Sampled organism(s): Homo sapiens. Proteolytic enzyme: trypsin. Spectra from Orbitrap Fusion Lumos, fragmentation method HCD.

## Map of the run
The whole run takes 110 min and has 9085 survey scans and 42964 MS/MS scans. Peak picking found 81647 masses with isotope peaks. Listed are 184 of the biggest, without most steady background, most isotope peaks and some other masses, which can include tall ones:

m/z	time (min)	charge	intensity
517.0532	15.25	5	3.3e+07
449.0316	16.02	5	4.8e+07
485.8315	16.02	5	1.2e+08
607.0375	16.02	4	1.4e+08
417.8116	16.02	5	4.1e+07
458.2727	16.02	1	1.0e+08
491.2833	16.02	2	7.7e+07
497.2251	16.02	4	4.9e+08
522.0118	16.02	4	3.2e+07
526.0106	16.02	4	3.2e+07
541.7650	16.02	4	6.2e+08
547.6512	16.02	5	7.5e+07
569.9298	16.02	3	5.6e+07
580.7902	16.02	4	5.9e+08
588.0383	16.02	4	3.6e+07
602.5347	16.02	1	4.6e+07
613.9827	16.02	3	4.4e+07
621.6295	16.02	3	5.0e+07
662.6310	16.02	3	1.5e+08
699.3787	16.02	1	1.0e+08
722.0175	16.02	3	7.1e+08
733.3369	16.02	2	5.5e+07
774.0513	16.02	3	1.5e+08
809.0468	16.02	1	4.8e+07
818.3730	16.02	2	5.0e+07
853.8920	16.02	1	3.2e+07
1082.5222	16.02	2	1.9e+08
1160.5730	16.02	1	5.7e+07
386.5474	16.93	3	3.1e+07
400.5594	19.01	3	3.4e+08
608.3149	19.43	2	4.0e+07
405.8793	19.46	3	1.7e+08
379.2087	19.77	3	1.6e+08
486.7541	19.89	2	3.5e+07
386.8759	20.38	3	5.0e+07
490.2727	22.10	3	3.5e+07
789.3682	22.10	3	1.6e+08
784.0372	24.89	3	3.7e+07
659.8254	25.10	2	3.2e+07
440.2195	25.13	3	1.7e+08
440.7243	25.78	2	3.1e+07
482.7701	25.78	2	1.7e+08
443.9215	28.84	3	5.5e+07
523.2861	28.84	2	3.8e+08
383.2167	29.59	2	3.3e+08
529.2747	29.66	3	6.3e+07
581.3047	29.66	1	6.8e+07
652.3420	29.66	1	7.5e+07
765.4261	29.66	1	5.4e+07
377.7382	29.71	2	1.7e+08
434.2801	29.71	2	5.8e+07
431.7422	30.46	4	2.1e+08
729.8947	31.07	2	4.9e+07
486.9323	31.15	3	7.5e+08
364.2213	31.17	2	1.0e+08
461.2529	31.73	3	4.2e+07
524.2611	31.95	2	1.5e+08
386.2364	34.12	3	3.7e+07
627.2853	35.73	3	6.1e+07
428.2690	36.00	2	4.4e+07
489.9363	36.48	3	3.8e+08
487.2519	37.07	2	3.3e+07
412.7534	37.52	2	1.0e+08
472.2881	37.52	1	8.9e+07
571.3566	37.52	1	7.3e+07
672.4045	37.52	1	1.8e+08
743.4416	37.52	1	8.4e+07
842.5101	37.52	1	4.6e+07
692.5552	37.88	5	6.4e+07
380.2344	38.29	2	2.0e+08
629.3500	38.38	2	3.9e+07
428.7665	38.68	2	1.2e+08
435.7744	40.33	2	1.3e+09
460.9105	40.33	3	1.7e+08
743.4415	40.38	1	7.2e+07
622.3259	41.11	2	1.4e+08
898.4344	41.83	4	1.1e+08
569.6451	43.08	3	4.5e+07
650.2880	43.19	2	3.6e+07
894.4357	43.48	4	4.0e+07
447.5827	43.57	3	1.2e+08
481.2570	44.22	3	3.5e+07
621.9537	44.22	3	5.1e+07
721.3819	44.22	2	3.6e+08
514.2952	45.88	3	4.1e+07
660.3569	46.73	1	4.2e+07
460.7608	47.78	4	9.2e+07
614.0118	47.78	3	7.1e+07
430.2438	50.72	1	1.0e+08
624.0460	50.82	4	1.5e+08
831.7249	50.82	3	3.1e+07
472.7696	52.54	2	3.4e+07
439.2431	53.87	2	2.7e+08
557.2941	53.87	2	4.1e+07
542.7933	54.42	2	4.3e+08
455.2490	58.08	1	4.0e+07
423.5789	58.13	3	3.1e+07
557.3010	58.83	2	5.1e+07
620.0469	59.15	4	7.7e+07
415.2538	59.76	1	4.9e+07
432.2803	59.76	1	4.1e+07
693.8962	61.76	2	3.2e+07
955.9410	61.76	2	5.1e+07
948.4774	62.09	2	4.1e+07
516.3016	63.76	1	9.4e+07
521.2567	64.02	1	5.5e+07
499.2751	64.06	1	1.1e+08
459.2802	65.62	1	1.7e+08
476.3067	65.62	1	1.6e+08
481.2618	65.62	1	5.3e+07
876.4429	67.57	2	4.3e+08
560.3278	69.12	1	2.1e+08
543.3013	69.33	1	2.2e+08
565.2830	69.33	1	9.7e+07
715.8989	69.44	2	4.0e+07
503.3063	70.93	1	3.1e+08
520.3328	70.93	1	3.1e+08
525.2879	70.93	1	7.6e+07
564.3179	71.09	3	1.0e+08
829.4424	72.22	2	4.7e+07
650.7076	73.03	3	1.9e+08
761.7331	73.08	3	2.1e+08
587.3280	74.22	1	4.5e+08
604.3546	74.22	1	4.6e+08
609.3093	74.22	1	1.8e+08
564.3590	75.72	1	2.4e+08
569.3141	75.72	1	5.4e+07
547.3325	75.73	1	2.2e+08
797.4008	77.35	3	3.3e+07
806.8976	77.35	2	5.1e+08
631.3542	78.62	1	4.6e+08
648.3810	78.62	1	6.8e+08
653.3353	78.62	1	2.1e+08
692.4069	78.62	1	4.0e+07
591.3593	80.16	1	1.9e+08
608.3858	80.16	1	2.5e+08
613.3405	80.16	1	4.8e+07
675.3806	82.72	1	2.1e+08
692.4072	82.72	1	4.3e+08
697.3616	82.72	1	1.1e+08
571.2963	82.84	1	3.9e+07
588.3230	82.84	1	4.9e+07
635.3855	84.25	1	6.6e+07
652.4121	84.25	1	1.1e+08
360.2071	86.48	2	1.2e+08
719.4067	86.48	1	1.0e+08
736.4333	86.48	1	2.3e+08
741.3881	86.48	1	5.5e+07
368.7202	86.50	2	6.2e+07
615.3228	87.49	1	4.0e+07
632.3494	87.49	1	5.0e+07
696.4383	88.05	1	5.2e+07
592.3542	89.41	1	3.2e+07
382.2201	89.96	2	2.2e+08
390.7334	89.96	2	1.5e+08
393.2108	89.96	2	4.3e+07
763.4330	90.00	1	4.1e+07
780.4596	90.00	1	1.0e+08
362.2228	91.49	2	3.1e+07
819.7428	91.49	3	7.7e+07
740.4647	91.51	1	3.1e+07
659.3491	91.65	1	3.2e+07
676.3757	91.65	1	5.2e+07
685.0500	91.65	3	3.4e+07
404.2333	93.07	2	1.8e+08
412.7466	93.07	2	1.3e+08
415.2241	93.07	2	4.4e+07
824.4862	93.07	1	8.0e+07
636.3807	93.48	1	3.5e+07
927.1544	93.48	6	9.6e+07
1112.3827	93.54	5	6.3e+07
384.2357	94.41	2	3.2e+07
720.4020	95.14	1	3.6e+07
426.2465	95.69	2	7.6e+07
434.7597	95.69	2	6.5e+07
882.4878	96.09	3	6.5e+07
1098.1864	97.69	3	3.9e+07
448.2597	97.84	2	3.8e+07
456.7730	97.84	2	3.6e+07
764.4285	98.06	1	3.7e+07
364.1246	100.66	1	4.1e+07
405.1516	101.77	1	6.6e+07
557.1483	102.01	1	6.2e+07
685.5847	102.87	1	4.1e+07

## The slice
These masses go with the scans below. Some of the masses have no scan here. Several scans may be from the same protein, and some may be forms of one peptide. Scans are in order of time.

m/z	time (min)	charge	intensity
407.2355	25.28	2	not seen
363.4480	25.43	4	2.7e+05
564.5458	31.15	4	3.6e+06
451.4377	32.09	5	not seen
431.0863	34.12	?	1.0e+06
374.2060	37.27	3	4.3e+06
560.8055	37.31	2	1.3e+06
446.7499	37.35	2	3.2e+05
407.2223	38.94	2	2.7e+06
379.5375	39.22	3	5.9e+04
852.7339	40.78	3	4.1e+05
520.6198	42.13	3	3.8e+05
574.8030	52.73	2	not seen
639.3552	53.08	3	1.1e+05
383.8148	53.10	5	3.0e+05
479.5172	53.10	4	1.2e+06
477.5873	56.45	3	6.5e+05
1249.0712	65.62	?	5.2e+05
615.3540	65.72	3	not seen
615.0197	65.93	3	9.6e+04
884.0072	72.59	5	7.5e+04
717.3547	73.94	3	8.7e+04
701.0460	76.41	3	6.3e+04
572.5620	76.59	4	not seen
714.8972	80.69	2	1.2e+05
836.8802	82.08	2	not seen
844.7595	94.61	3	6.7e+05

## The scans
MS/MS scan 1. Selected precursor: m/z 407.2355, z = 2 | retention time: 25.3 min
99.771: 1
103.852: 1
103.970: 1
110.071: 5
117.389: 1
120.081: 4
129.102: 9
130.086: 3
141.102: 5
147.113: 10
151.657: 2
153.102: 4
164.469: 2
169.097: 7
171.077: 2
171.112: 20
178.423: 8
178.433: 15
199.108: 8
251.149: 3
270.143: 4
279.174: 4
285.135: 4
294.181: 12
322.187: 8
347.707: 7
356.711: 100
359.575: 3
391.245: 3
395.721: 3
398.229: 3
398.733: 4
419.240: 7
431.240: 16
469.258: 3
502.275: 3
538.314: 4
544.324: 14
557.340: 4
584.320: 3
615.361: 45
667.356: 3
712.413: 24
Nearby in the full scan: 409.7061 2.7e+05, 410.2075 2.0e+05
Possible peptides:
1. TPALHFK (confident, 99%)
From: Apolipoprotein B-100 (APOB, P04114)
Assigned peaks:
y1 147.113
y2 294.181
y3 431.240
y4 544.324
y5 615.361
y6 712.413
y6(2+) 356.711
b2 199.108
b3 270.143
b6 667.356
y1-H2O 129.102
y1-NH3 130.086
b5-H2O 502.275
a2 171.112
precursor-H2O(2+) 398.229
int(PA-CO) 141.102
int(PA) 169.097
int(LH) 251.149
int(HF) 285.135
int(ALH) 322.187
int(PALH) 419.240
int(ALHF) 469.258
imm H 110.071
imm F 120.081

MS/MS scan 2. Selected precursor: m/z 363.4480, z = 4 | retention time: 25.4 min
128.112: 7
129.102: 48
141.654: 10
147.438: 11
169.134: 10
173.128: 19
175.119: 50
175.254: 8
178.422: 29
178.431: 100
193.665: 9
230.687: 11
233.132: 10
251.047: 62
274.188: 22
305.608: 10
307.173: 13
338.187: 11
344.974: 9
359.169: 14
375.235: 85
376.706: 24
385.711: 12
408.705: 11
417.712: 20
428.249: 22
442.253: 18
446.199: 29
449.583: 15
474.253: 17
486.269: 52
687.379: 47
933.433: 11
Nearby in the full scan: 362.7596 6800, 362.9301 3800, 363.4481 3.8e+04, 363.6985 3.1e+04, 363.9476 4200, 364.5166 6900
Possible peptides:
1. SSRDLKM[Oxidation]LETVR (confident, 99%)
From: Apolipoprotein B-100 (APOB, P04114)
Assigned peaks:
y1 175.119
y2 274.188
y3 375.235
b4 446.199
b6 687.379
b7(2+) 417.712
b8(2+) 474.253
y4-H2O 486.269
b7-H2O(2+) 408.705
int(SRD) 359.169

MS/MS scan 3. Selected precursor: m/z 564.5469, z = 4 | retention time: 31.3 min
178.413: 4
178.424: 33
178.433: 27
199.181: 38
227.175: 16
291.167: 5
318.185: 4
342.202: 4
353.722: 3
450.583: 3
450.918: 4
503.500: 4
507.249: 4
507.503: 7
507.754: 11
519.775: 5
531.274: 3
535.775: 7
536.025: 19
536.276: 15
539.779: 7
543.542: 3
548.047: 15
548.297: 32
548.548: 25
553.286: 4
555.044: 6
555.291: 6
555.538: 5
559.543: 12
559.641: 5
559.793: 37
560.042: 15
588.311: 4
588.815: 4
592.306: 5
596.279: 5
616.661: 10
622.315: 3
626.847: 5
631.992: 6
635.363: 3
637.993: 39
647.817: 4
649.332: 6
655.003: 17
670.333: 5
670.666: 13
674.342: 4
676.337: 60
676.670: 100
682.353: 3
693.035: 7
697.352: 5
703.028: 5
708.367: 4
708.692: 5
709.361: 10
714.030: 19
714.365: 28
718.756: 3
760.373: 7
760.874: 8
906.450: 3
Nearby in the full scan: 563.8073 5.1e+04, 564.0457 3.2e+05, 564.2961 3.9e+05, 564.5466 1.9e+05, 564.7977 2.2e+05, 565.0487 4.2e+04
Possible peptides:
1. LLDHRVPQTDM[Oxidation]TFRHVGSK isolated at M+2 (confident, 98%)
From: Apolipoprotein B-100 (APOB, P04114)
Assigned peaks:
y3 291.167
y9(2+) 539.779
y11(2+) 647.817
y13(2+) 760.373
y13(3+) 507.249
y15(3+) 592.306
y16(3+) 637.993
y17(3+) 676.337
y17(4+) 507.503
y18(3+) 714.030
y18(4+) 535.775
b2 227.175
b3 342.202
b5 635.363
b5(2+) 318.185
b10(2+) 588.311
b16(3+) 655.003
b18(3+) 703.028
a2 199.181
precursor-CH4SO(4+) 548.047
precursor-H2O(4+) 559.543
precursor-NH3(4+) 559.793
y17(4+)+i 507.754
y18(4+)+i 536.025
y18(4+)+2i 536.276
precursor-CH4SO(4+)+i 548.297
precursor-CH4SO(4+)+2i 548.548
precursor-NH3(4+)+i 560.042
b10(2+)+i 588.815
y17(3+)+i 676.670
y18(3+)+i 714.365
y13(2+)+i 760.874

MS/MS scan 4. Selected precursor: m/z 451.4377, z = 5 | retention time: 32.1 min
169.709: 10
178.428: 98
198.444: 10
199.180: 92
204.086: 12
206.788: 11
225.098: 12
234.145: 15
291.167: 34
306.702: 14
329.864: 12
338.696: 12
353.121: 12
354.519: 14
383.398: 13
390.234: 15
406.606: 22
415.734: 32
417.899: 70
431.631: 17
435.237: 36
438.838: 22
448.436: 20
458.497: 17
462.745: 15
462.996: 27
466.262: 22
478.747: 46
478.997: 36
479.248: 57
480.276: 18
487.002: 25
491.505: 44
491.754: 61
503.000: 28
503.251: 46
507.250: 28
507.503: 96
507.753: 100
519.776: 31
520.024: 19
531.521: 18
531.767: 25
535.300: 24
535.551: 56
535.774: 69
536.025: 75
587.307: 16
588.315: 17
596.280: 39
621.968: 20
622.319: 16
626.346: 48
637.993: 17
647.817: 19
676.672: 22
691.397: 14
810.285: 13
Possible peptides:
1. LLDHRVPQTDM[Oxidation]TFRHVGSK (confident, 99%)
From: Apolipoprotein B-100 (APOB, P04114)
Assigned peaks:
y2 234.145
y3 291.167
y4 390.234
y7(2+) 415.734
y8(2+) 466.262
y11(2+) 647.817
y13(3+) 507.250
y16(3+) 637.993
b8(2+) 480.276
b10(2+) 588.315
a2 199.180

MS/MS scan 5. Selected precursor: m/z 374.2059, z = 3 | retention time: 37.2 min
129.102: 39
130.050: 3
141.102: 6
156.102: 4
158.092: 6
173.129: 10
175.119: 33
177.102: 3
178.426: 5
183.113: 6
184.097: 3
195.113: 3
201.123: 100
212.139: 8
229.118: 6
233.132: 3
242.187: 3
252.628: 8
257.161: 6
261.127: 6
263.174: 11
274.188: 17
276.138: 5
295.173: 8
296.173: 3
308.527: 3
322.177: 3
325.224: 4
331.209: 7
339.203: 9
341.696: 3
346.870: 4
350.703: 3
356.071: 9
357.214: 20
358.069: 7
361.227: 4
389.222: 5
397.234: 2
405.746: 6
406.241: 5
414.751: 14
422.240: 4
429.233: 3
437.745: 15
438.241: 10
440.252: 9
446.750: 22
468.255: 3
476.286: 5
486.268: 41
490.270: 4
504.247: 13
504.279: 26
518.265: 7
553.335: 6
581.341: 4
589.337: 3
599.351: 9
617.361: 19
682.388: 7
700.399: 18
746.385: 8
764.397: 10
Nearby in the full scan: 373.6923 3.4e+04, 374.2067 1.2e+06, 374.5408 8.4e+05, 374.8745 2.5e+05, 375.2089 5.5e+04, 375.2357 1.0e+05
Relative to scan 2, this peptide measures about 330.17 Da lighter. Recurring here: scan 2's y1 and y2. Shifted by that mass, divided by the ion's charge: scan 2's b6 to 357.214 (b3 here), b7(2+) to 252.628 (b4(2+) here).
Possible peptides:
1. DLKM[Oxidation]LETVR (confident, 99%)
From: Apolipoprotein B-100 (APOB, P04114)
Assigned peaks:
y1 175.119
y2 274.188
y4 504.279
y5 617.361
y6 764.397
y7(2+) 446.750
b2 229.118
b3 357.214
b4 504.247
b4(2+) 252.628
y1-NH3 158.092
y2-NH3 257.161
y4-H2O 486.268
y5-H2O 599.351
y6-CH4SO 700.399
y7-CH4SO(2+) 414.751
y7-H2O(2+) 437.745
y7-NH3(2+) 438.241
b3-H2O 339.203
b4-CH4SO 440.252
b5-CH4SO 553.335
a2 201.123
int(M[Oxidation]L-CO) 233.132
int(LK) 242.187
int(M[Oxidation]L) 261.127
int(KM[Oxidation]) 276.138
int(LKM[Oxidation]) 389.222
int(KM[Oxidation]LE) 518.265

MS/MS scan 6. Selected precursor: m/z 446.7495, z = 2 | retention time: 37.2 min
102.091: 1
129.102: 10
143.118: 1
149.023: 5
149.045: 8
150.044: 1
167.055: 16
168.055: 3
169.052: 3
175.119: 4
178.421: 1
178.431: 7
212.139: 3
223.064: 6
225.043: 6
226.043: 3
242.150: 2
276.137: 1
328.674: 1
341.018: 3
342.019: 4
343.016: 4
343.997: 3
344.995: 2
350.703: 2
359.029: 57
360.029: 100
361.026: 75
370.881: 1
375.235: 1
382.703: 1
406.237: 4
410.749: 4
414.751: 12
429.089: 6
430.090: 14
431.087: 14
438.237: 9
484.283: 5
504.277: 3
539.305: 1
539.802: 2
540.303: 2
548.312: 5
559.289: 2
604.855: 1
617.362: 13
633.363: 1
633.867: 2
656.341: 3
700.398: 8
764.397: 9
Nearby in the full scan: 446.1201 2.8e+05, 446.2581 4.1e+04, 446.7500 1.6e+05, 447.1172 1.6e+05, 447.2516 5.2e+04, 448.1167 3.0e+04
Against scan 5, the neutral mass is about 228.11 Da lighter. Recurring here: that scan's y1, y4, y5 and y6. Moved by the same mass: scan 5's b4 to 276.137 (b2 here).
Possible peptides:
1. KM[Oxidation]LETVR (fairly confident, 85%)
2. another sequence or form (doubtful, 15%)
From: Apolipoprotein B-100 (APOB, P04114)
Assigned peaks:
y1 175.119
y3 375.235
y4 504.277
y5 617.362
y6 764.397
y6(2+) 382.703
b2 276.137
y6-CH4SO 700.398
y6-CH4SO(2+) 350.703
b2-CH4SO 212.139
precursor-CH4SO(2+) 414.751
precursor-NH3(2+) 438.237

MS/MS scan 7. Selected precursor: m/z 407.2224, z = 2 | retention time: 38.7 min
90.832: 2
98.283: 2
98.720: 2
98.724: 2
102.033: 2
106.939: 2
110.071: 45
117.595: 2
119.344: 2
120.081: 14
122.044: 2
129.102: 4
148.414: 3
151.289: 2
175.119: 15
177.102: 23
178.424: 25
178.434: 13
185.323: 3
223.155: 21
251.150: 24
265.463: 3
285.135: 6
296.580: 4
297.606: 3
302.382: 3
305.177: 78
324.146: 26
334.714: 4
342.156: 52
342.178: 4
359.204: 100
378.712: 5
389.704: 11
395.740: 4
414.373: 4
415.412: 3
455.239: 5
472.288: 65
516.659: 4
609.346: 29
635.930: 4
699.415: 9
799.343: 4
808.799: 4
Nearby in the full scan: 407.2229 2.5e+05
Possible peptides:
1. GFHLPSR (confident, 99%)
From: Apolipoprotein B-100 (APOB, P04114)
Assigned peaks:
y1 175.119
y3 359.204
y4 472.288
y5 609.346
y5(2+) 305.177
y6(2+) 378.712
b3 342.156
b4 455.239
y3-NH3 342.178
b3-H2O 324.146
a2 177.102
int(HL-CO) 223.155
int(HL) 251.150
int(FH) 285.135
imm H 110.071
imm F 120.081

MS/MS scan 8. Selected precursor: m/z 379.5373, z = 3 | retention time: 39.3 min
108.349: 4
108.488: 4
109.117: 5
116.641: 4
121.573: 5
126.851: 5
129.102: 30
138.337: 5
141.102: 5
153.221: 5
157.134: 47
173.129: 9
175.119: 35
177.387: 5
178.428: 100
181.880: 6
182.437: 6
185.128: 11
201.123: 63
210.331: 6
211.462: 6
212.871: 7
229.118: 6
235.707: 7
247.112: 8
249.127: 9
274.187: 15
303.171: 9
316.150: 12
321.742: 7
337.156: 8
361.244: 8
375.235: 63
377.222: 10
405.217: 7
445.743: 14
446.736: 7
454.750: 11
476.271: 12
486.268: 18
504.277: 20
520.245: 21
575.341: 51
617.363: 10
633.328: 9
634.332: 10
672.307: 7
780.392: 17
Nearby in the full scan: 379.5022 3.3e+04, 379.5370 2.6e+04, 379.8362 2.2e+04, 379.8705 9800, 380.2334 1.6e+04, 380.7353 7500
Relative to scan 5, the neutral mass is about 15.99 Da heavier. Recurring here: scan 5's b2, y1, y2, y4 and y5. Shifted by that mass, divided by the ion's charge: that scan's b4 to 520.245, y6 to 780.392, y7(2+) to 454.750.
Possible peptides:
1. DLKM[Dioxidation]LETVR (fairly confident, 90%)
From: Apolipoprotein B-100 (APOB, P04114)
Assigned peaks:
y1 175.119
y2 274.187
y3 375.235
y4 504.277
y5 617.363
y6 780.392
y7(2+) 454.750
b2 229.118
b4 520.245
b5 633.328
y4-H2O 486.268
y7-H2O(2+) 445.743
a2 201.123
int(LKM[Dioxidation]) 405.217

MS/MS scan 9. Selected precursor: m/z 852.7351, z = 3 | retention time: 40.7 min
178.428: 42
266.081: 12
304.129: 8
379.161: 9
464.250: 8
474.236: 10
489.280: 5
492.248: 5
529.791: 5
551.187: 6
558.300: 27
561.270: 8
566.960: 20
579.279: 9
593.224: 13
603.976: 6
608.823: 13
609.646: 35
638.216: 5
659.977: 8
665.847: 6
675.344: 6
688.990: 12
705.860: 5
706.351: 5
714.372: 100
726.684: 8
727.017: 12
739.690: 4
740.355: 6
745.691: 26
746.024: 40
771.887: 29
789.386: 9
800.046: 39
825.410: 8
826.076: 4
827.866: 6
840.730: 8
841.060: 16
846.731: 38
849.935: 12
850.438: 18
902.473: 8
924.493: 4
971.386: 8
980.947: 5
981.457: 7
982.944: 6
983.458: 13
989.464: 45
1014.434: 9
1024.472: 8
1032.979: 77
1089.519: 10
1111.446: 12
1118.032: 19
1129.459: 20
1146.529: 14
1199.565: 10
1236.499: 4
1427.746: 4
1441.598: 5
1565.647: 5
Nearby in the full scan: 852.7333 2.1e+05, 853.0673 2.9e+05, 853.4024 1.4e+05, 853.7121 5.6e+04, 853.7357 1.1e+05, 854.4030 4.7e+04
Possible peptides:
1. GTYGLSC[Trioxidation]QRDPNTGRLNGESNLR (fairly confident, 90%)
From: Apolipoprotein B-100 (APOB, P04114)
Assigned peaks:
y4 489.280
y6 675.344
y7 789.386
y8 902.473
y9(2+) 529.791
y10(2+) 558.300
y11(2+) 608.823
y12(2+) 665.847
y13 1427.746
y13(2+) 714.372
y14(2+) 771.887
y15(2+) 849.935
y17(2+) 989.464
y18(2+) 1032.979
y19(2+) 1089.519
y20(2+) 1118.032
y20(3+) 745.691
y21(2+) 1199.565
y21(3+) 800.046
b4 379.161
b5 492.248
b6 579.279
b9 1014.434
b10 1129.459
b13 1441.598
b15(2+) 827.866
y13-NH3(2+) 705.860
y17-NH3(2+) 980.947
y18-NH3(2+) 1024.472
b3-H2O 304.129
b5-H2O 474.236
b6-H2O 561.270
b10-H2O 1111.446
a5 464.250
precursor-H2O(3+) 846.731
int(C[Trioxidation]QRD) 551.187
y20(3+)+i 746.024
y15(2+)+i 850.438

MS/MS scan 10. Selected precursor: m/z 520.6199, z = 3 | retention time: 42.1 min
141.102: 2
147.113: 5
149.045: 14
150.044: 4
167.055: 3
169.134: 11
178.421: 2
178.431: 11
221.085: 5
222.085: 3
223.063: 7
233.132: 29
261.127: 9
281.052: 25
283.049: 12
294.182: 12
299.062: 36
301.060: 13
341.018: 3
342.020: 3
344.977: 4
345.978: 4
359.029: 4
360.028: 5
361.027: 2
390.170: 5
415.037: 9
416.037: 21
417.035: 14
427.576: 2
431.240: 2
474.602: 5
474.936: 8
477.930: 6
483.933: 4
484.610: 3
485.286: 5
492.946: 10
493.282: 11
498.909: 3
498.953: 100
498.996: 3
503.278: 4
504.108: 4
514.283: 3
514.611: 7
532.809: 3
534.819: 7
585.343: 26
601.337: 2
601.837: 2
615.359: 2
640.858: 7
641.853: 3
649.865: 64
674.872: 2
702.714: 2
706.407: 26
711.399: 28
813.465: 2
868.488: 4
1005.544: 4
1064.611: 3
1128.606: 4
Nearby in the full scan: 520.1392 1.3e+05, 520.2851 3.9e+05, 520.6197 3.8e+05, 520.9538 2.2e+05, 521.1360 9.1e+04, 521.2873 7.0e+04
Possible peptides:
1. M[Oxidation]LETVRTPALHFK isolated at M+1 (confident, 99%)
From: Apolipoprotein B-100 (APOB, P04114)
Assigned peaks:
y1 147.113
y2 294.182
y3 431.240
y5 615.359
y7 813.465
y8(2+) 485.286
y9(2+) 534.819
y10(2+) 585.343
y11(2+) 649.865
y12(2+) 706.407
b2 261.127
b3 390.170
b10 1128.606
y11-H2O(2+) 640.858
b10-CH4SO 1064.611
a2 233.132
precursor-CH4SO(3+) 498.953
precursor-H2O(3+) 514.283
precursor-NH3(3+) 514.611

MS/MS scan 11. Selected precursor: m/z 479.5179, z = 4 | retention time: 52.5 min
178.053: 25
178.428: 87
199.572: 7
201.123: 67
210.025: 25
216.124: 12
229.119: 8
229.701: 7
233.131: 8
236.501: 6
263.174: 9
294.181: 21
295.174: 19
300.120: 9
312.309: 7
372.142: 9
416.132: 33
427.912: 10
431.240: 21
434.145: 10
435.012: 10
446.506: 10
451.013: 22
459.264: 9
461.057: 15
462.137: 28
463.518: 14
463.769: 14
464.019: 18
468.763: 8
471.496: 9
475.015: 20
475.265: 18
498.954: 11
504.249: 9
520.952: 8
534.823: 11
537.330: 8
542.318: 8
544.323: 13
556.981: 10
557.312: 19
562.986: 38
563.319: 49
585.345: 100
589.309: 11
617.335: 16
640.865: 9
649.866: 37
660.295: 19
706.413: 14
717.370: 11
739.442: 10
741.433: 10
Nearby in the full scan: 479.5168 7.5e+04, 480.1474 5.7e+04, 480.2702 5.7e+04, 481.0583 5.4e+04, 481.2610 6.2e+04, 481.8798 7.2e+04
Compared with scan 1, this peptide measures about 1101.59 Da heavier. The peaks in common include scan 1's y2, y3 and y4.
Possible peptides:
1. DLKM[Oxidation]LETVRTPALHFK (confident, 99%)
From: Apolipoprotein B-100 (APOB, P04114)
Assigned peaks:
y2 294.181
y3 431.240
y3(2+) 216.124
y4 544.323
y9(2+) 534.823
y10(2+) 585.345
y11(2+) 649.866
y12(2+) 706.413
y14(3+) 562.986
b2 229.119
b4 504.249
b5 617.335
y11-H2O(2+) 640.865
a2 201.123
precursor-CH4SO(4+) 463.518
precursor-H2O(4+) 475.015
precursor-NH3(4+) 475.265
precursor-CH4SO(4+)+i 463.769
precursor-CH4SO(4+)+2i 464.019
y14(3+)+i 563.319

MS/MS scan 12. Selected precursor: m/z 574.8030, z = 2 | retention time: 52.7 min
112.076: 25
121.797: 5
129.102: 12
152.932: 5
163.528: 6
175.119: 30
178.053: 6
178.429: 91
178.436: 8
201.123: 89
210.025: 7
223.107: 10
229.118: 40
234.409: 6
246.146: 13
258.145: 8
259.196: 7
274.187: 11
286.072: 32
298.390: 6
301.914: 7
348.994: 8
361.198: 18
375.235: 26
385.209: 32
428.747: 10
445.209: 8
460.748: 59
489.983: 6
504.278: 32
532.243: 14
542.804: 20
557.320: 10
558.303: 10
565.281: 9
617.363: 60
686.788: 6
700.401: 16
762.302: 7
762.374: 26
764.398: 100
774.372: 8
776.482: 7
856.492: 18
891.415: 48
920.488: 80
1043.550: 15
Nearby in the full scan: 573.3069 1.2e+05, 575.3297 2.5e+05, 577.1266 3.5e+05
Against scan 5, the neutral mass is about 28.00 Da heavier. Recurring here: scan 5's b2, y1, y2, y4, y5 and y6. Moved by the same mass, divided by the ion's charge: scan 5's b3 to 385.209, b4 to 532.243, y7(2+) to 460.748.
Possible peptides:
1. DLK[Formyl]M[Oxidation]LETVR (fairly confident, 90%)
From: Apolipoprotein B-100 (APOB, P04114)
Assigned peaks:
y1 175.119
y2 274.187
y3 375.235
y4 504.278
y5 617.363
y6 764.398
y7 920.488
y7(2+) 460.748
b2 229.118
b3 385.209
b4 532.243
b6 774.372
y6-CH4SO 700.401
y7-CH4SO 856.492
y7-CH4SO(2+) 428.747
a2 201.123
precursor-CH4SO(2+) 542.804

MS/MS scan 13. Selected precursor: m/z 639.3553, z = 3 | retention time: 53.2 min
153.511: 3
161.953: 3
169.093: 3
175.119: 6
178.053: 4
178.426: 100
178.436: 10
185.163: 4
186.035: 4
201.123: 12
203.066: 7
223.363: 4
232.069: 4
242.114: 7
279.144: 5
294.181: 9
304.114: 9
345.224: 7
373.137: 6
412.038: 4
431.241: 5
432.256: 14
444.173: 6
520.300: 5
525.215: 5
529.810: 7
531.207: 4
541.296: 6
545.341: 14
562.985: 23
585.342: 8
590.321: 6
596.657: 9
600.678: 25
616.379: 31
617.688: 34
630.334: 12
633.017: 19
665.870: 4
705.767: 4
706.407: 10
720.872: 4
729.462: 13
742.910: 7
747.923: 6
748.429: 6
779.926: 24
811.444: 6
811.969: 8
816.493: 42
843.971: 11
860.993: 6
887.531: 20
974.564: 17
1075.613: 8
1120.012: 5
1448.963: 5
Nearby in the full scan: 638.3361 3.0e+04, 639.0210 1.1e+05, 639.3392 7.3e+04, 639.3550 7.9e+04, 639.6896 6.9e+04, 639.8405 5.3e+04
Possible peptides:
1. DLKM[Oxidation]LETVRTPALHFK isolated at M+1 (fairly confident, 90%)
From: Apolipoprotein B-100 (APOB, P04114)
Assigned peaks:
y2 294.181
y3 431.241
y10(2+) 585.342
y12(2+) 706.407
y13(2+) 779.926
y14(2+) 843.971
y14(3+) 562.985
y15(3+) 600.678
b13(2+) 742.910
b14(2+) 811.444
y13-CH4SO(2+) 747.923
y14-CH4SO(2+) 811.969
a2 201.123
precursor-CH4SO(3+) 617.688
precursor-H2O(3+) 633.017
y13-CH4SO(2+)+i 748.429

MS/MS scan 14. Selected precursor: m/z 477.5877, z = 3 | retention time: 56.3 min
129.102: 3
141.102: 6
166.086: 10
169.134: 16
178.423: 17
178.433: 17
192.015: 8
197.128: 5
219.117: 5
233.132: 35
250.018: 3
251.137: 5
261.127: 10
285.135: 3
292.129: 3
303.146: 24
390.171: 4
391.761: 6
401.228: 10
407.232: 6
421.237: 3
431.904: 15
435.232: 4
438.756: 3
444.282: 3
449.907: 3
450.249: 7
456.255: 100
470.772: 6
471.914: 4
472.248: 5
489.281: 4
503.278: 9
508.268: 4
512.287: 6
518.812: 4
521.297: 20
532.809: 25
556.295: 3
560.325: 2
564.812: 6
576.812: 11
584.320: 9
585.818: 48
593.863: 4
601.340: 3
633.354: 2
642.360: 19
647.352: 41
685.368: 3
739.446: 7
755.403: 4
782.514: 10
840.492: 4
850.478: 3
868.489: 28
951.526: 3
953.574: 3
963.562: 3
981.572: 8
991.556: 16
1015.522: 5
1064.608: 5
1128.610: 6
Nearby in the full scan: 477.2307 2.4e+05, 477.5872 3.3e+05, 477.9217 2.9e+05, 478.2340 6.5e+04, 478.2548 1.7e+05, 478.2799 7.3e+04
Possible peptides:
1. M[Oxidation]LETVRTPALHF (confident, 99%)
From: Apolipoprotein B-100 (APOB, P04114)
Assigned peaks:
y1 166.086
y2 303.146
y5 584.320
y6 685.368
y7(2+) 421.237
y8(2+) 470.772
y9(2+) 521.297
y10(2+) 585.818
y11(2+) 642.360
b2 261.127
b3 390.171
b9 1015.522
b9(2+) 508.268
b10 1128.610
b10(2+) 564.812
y2-H2O 285.135
y9-H2O(2+) 512.287
y10-H2O(2+) 576.812
y11-H2O(2+) 633.354
b2-CH4SO 197.128
b9-CH4SO 951.526
b10-CH4SO 1064.608
b10-NH3(2+) 556.295
a2 233.132
precursor-CH4SO(3+) 456.255
precursor-NH3(3+) 471.914
precursor-NH3(3+)+i 472.248

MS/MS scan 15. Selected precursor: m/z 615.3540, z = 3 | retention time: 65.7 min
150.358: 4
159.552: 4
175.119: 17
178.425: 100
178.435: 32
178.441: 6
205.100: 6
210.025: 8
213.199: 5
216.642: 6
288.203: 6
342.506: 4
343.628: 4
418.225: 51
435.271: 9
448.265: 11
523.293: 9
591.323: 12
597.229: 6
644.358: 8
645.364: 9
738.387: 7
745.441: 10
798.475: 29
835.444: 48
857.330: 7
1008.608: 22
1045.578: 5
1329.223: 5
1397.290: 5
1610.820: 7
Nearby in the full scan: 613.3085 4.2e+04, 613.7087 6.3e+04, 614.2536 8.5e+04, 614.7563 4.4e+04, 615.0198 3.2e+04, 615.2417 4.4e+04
Possible peptides:
1. NSLKIEIPLPFGGKSSR isolated at M+1 (fairly confident, 90%)
From: Apolipoprotein B-100 (APOB, P04114)
Assigned peaks:
y1 175.119
y6 591.323
y7 738.387
y8 835.444
y8(2+) 418.225
y10 1045.578
y10(2+) 523.293
y12(2+) 644.358
b7 798.475
b8(2+) 448.265
b9 1008.608

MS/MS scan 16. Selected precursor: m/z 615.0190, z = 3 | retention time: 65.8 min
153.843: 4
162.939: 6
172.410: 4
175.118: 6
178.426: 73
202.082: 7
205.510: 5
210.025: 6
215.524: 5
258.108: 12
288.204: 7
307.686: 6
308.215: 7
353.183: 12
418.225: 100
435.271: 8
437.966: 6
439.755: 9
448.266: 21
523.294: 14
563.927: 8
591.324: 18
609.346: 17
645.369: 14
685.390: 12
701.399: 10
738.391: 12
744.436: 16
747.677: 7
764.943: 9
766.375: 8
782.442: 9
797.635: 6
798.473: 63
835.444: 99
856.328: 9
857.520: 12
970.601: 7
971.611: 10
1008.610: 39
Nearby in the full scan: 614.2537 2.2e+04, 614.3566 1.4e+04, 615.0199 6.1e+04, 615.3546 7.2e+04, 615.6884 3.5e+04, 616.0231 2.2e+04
Possible peptides:
1. NSLKIEIPLPFGGKSSR (confident, 99%)
From: Apolipoprotein B-100 (APOB, P04114)
Assigned peaks:
y1 175.118
y6 591.324
y7 738.391
y8 835.444
y8(2+) 418.225
y10(2+) 523.294
y14(2+) 764.943
b2 202.082
b6 685.390
b7 798.473
b8(2+) 448.266
b9 1008.610
b8-NH3(2+) 439.755
precursor-NH3(3+) 609.346

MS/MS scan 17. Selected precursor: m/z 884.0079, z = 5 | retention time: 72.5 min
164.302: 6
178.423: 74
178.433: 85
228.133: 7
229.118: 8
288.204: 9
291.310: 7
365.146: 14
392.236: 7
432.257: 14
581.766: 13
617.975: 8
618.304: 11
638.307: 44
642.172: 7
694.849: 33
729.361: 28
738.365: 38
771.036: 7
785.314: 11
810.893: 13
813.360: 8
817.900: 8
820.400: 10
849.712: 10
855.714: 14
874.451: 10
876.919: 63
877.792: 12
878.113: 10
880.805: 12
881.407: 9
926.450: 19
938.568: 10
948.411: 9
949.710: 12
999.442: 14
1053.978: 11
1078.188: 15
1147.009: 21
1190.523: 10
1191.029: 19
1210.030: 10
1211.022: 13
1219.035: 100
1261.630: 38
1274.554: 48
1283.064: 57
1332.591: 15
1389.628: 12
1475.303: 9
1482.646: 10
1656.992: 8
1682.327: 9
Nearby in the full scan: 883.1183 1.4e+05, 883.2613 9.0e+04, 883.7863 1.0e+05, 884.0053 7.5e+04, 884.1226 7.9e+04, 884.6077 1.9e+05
Possible peptides:
1. YHM[Oxidation]KADSVVDLLSYNVQGSGETTYDHKNTFTLSC[Trioxidation]DGSLR (doubtful, 35%)
2. another sequence or form (leaning, 65%)
From: Apolipoprotein B-100 (APOB, P04114), if the peptide is right
Assigned peaks:
y2 288.204
y4 432.257
y7 785.314
y9 999.442
y18(2+) 1053.978
y20(2+) 1147.009
y21(2+) 1190.523
y22(2+) 1219.035
y23(2+) 1283.064
y23(3+) 855.714
y24(2+) 1332.591
y25(2+) 1389.628
b10(2+) 581.766
b11(2+) 638.307
b12(2+) 694.849
b13(2+) 738.365
b15(2+) 876.919
b16(2+) 926.450
b16(3+) 617.975
y22-H2O(2+) 1210.030
y23-NH3(2+) 1274.554
b13-H2O(2+) 729.361
b14-H2O(2+) 810.893
int(VQ) 228.133
int(DL) 229.118
int(SYN) 365.146
b16(3+)+i 618.304
y21(2+)+i 1191.029

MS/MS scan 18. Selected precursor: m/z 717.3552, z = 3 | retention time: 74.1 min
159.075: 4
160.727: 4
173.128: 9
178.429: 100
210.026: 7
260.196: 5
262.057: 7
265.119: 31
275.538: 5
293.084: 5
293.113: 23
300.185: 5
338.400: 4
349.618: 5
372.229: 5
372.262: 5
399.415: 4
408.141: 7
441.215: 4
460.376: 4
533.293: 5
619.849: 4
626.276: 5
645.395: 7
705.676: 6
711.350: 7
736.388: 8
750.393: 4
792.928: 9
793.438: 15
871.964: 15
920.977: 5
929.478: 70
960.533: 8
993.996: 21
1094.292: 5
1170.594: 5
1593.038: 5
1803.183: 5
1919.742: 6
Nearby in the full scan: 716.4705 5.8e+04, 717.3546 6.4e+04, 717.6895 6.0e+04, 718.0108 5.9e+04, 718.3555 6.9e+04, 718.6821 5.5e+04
Possible peptides:
1. YEDGTLSLTSTSDLQSGIIK with a sodium ion in place of a proton (+21.982 Da); the site is not settled (tentative, 40%)
2. another sequence or form (tentative, 60%)
From: Apolipoprotein B-100 (APOB, P04114), if the peptide is right
Assigned peaks:
y2 260.196
y6 645.395
y11 1170.594
y14(2+) 736.388
y15(2+) 792.928
y17(2+) 871.964
y18(2+) 929.478
y19(2+) 993.996
b2 293.113
b3 408.141
a2 265.119
precursor-H2O(3+) 711.350
int(GT) 159.075

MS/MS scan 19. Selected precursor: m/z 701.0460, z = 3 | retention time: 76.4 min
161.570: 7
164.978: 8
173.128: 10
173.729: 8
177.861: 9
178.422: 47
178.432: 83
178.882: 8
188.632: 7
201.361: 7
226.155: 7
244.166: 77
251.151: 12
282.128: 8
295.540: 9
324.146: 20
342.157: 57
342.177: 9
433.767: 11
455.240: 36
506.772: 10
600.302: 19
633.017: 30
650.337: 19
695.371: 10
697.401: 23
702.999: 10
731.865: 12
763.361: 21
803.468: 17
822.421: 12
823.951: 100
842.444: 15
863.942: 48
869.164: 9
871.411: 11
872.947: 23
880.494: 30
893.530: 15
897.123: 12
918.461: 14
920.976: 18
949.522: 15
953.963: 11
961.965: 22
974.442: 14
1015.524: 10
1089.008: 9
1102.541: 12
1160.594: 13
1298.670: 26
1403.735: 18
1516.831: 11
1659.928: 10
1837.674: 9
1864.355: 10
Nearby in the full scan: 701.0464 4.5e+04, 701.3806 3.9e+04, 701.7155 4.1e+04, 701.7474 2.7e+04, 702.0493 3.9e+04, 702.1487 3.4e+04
Possible peptides:
1. GFHLPSREFQVPTFTIPK (fairly confident, 90%)
From: Apolipoprotein B-100 (APOB, P04114)
Assigned peaks:
y2 244.166
y7 803.468
y14(2+) 823.951
y15(2+) 880.494
y16(3+) 633.017
b3 342.157
b4 455.240
b10(2+) 600.302
b11 1298.670
b14(2+) 822.421
b15(2+) 872.947
y2-H2O 226.155
b3-H2O 324.146
b15-H2O(2+) 863.942
b16-NH3(2+) 920.976
precursor-NH3(3+) 695.371
int(HL) 251.151

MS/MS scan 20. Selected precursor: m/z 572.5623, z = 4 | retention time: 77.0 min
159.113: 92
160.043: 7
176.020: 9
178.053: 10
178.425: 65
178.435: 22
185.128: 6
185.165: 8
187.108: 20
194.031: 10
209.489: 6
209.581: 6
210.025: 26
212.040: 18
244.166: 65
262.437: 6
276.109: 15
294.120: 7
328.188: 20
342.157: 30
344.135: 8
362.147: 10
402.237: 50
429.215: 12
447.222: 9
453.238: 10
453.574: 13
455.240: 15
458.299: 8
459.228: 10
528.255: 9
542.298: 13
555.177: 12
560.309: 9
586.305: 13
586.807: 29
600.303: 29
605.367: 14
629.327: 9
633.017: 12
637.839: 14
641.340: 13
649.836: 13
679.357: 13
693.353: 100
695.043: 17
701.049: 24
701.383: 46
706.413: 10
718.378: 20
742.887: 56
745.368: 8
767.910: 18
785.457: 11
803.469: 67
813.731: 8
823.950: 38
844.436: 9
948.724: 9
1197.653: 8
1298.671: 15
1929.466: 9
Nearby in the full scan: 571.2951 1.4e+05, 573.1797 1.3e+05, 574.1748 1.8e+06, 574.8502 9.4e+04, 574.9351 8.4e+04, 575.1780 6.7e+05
Against scan 19, this peptide measures about 186.10 Da heavier. Shared peaks include that scan's y2, y7, y14(2+) and y16(3+). Shifted by that mass, divided by the ion's charge: that scan's b3 to 528.255 (b5 here), b4 to 641.340 (b6 here), b10(2+) to 693.353 (b12(2+) here).
Possible peptides:
1. SVGFHLPSREFQVPTFTIPK (confident, 99%)
From: Apolipoprotein B-100 (APOB, P04114)
Assigned peaks:
y2 244.166
y4 458.299
y5 605.367
y6 706.413
y7 803.469
y7(2+) 402.237
y14(2+) 823.950
y16(3+) 633.017
y18(3+) 701.049
b2 187.108
b5 528.255
b6 641.340
b11(2+) 629.327
b12(2+) 693.353
b13(2+) 742.887
y7-H2O 785.457
a2 159.113
int(GFH) 342.157
int(PTFT) 447.222
int(GFHL) 455.240
int(PTFTI) 560.309
int(PSREFQ) 745.368
y18(3+)+i 701.383

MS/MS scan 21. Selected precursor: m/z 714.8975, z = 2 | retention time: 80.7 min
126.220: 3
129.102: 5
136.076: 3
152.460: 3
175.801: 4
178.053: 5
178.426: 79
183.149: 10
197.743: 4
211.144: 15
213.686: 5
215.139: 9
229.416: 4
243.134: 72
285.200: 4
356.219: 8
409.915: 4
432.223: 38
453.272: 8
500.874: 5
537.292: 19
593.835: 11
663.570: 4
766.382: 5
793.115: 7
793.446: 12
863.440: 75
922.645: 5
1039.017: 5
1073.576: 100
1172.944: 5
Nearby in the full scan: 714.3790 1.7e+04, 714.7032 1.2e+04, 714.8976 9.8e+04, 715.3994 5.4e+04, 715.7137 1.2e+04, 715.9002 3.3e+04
Possible peptides:
1. IEIPLPFGGKSS[Formyl]R (doubtful, 20%)
2. IEIPLPFGGKS[Formyl]SR (doubtful, 20%)
3. another sequence or form (tentative, 60%)
The doubt is over which residue is modified.
From: Apolipoprotein B-100 (APOB, P04114), if the peptide is right
Assigned peaks, taking the likeliest candidate:
y7 766.382
y8 863.440
y8(2+) 432.223
y10 1073.576
y10(2+) 537.292
y11(2+) 593.835
b2 243.134
b3 356.219
b4 453.272
a2 215.139
int(IP-CO) 183.149
int(IP) 211.144

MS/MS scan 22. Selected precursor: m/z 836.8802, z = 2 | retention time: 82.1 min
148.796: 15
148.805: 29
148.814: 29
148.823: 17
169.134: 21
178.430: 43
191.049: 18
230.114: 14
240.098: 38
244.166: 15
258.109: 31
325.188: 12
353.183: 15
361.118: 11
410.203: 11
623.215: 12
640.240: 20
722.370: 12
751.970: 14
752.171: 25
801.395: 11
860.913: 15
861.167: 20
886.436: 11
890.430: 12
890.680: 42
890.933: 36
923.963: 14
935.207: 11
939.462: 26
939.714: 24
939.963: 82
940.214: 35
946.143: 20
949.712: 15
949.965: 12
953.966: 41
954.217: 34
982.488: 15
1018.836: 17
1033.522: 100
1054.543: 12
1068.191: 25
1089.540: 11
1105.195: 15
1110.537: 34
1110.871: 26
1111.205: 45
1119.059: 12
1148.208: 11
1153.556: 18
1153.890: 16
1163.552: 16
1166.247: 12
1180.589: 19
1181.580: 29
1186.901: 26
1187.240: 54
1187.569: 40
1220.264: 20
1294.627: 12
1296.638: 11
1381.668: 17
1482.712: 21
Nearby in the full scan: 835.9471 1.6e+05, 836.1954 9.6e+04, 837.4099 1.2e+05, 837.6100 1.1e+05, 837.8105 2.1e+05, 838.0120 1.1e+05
Possible peptides:
1. [Carbamyl]-M[Oxidation]TSNFPVDLSDYPK (fairly confident, 90%)
From: Apolipoprotein B-100 (APOB, P04114)
Assigned peaks:
y2 244.166
y6 722.370
y9 1033.522
y10 1180.589
y11 1294.627
y12 1381.668
y13 1482.712
b1 191.049
b5 640.240
y10-NH3 1163.552
b3-H2O 361.118
b5-NH3 623.215

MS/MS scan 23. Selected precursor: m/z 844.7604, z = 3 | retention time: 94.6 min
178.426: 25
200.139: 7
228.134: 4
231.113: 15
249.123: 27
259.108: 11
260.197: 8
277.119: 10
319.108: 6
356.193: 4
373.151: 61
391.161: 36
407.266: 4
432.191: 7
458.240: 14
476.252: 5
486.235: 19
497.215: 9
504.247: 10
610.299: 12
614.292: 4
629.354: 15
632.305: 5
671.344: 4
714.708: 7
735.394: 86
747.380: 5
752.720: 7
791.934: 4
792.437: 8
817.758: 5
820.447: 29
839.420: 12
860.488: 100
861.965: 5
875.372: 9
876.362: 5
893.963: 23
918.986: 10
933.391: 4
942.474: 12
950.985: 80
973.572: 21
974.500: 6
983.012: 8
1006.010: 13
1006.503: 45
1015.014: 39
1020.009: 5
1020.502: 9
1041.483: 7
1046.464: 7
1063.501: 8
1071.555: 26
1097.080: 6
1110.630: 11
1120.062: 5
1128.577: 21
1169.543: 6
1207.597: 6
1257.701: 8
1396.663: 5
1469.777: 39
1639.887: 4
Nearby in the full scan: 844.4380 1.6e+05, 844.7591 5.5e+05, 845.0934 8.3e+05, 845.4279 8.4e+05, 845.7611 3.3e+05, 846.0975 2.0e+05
Possible peptides:
1. EFNLQNM[Oxidation]GLPDFHIPENLFLK (confident, 99%)
From: Apolipoprotein B-100 (APOB, P04114)
Assigned peaks:
y2 260.197
y3 407.266
y7 860.488
y8 973.572
y9 1110.630
y10 1257.701
y10(2+) 629.354
y12 1469.777
y12(2+) 735.394
y13(2+) 791.934
y14 1639.887
y14(2+) 820.447
y15(2+) 893.963
y16(2+) 950.985
y17(2+) 1015.014
y18(2+) 1071.555
y18(3+) 714.708
y19(2+) 1128.577
y19(3+) 752.720
b2 277.119
b3 391.161
b4 504.247
b5 632.305
y15-CH4SO(2+) 861.965
y16-CH4SO(2+) 918.986
y16-NH3(2+) 942.474
y17-CH4SO(2+) 983.012
y17-H2O(2+) 1006.010
y17-NH3(2+) 1006.503
y19-NH3(2+) 1120.062
b2-H2O 259.108
b3-H2O 373.151
b4-H2O 486.235
b5-H2O 614.292
b7-H2O 875.372
b7-NH3 876.362
b9-NH3 1046.464
a2 249.123
a4 476.252
int(NL-CO) 200.139
int(NL) 228.134
int(NM[Oxidation]G) 319.108
int(NLQ) 356.193
int(NM[Oxidation]GL) 432.191
int(PDFH) 497.215
int(PDFHI) 610.299

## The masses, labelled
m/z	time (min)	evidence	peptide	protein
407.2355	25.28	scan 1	TPALHFK	APOB
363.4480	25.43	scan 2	SSRDLKM[Oxidation]LETVR	APOB
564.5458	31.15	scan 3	LLDHRVPQTDM[Oxidation]TFRHVGSK isolated at M+2	APOB
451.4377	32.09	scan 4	LLDHRVPQTDM[Oxidation]TFRHVGSK	APOB
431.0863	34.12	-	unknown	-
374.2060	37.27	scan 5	DLKM[Oxidation]LETVR	APOB
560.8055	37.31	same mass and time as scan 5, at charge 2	DLKM[Oxidation]LETVR	APOB
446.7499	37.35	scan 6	KM[Oxidation]LETVR	APOB
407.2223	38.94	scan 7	GFHLPSR	APOB
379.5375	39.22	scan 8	DLKM[Dioxidation]LETVR	APOB
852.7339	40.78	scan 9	GTYGLSC[Trioxidation]QRDPNTGRLNGESNLR	APOB
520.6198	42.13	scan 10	M[Oxidation]LETVRTPALHFK isolated at M+1	APOB
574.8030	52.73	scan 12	DLK[Formyl]M[Oxidation]LETVR	APOB
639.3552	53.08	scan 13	DLKM[Oxidation]LETVRTPALHFK isolated at M+1	APOB
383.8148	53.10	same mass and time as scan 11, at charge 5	DLKM[Oxidation]LETVRTPALHFK	APOB
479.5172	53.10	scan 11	DLKM[Oxidation]LETVRTPALHFK	APOB
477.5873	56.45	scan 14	M[Oxidation]LETVRTPALHF	APOB
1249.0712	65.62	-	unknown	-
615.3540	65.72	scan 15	NSLKIEIPLPFGGKSSR isolated at M+1	APOB
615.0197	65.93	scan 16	NSLKIEIPLPFGGKSSR	APOB
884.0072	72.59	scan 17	YHM[Oxidation]KADSVVDLLSYNVQGSGETTYDHKNTFTLSC[Trioxidation]DGSLR (only a guess)	APOB, if the peptide is right
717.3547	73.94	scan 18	YEDGTLSLTSTSDLQSGIIK, carrying a sodium ion in place of a proton (+21.982 Da) at an undetermined site (only a guess)	APOB, if the peptide is right
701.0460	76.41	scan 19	GFHLPSREFQVPTFTIPK	APOB
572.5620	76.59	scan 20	SVGFHLPSREFQVPTFTIPK	APOB
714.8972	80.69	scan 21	IEIPLPFGGKSS[Formyl]R (only a guess)	APOB, if the peptide is right
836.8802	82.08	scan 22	[Carbamyl]-M[Oxidation]TSNFPVDLSDYPK	APOB
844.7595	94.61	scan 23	EFNLQNM[Oxidation]GLPDFHIPENLFLK	APOB

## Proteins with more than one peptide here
- Scans 1, 2, 3, 4, 5, 6, 7, 8, 9, 10, 11, 12, 13, 14, 15, 16, 19, 20, 22 and 23: 15 peptides of Apolipoprotein B-100 (APOB, P04114). These scans cover residues 1189-1202, 1211-1229, 1260-1280, 1292-1344 and 1499-1521 of its 4563 residues. Scans 17, 18 and 21 may belong here too.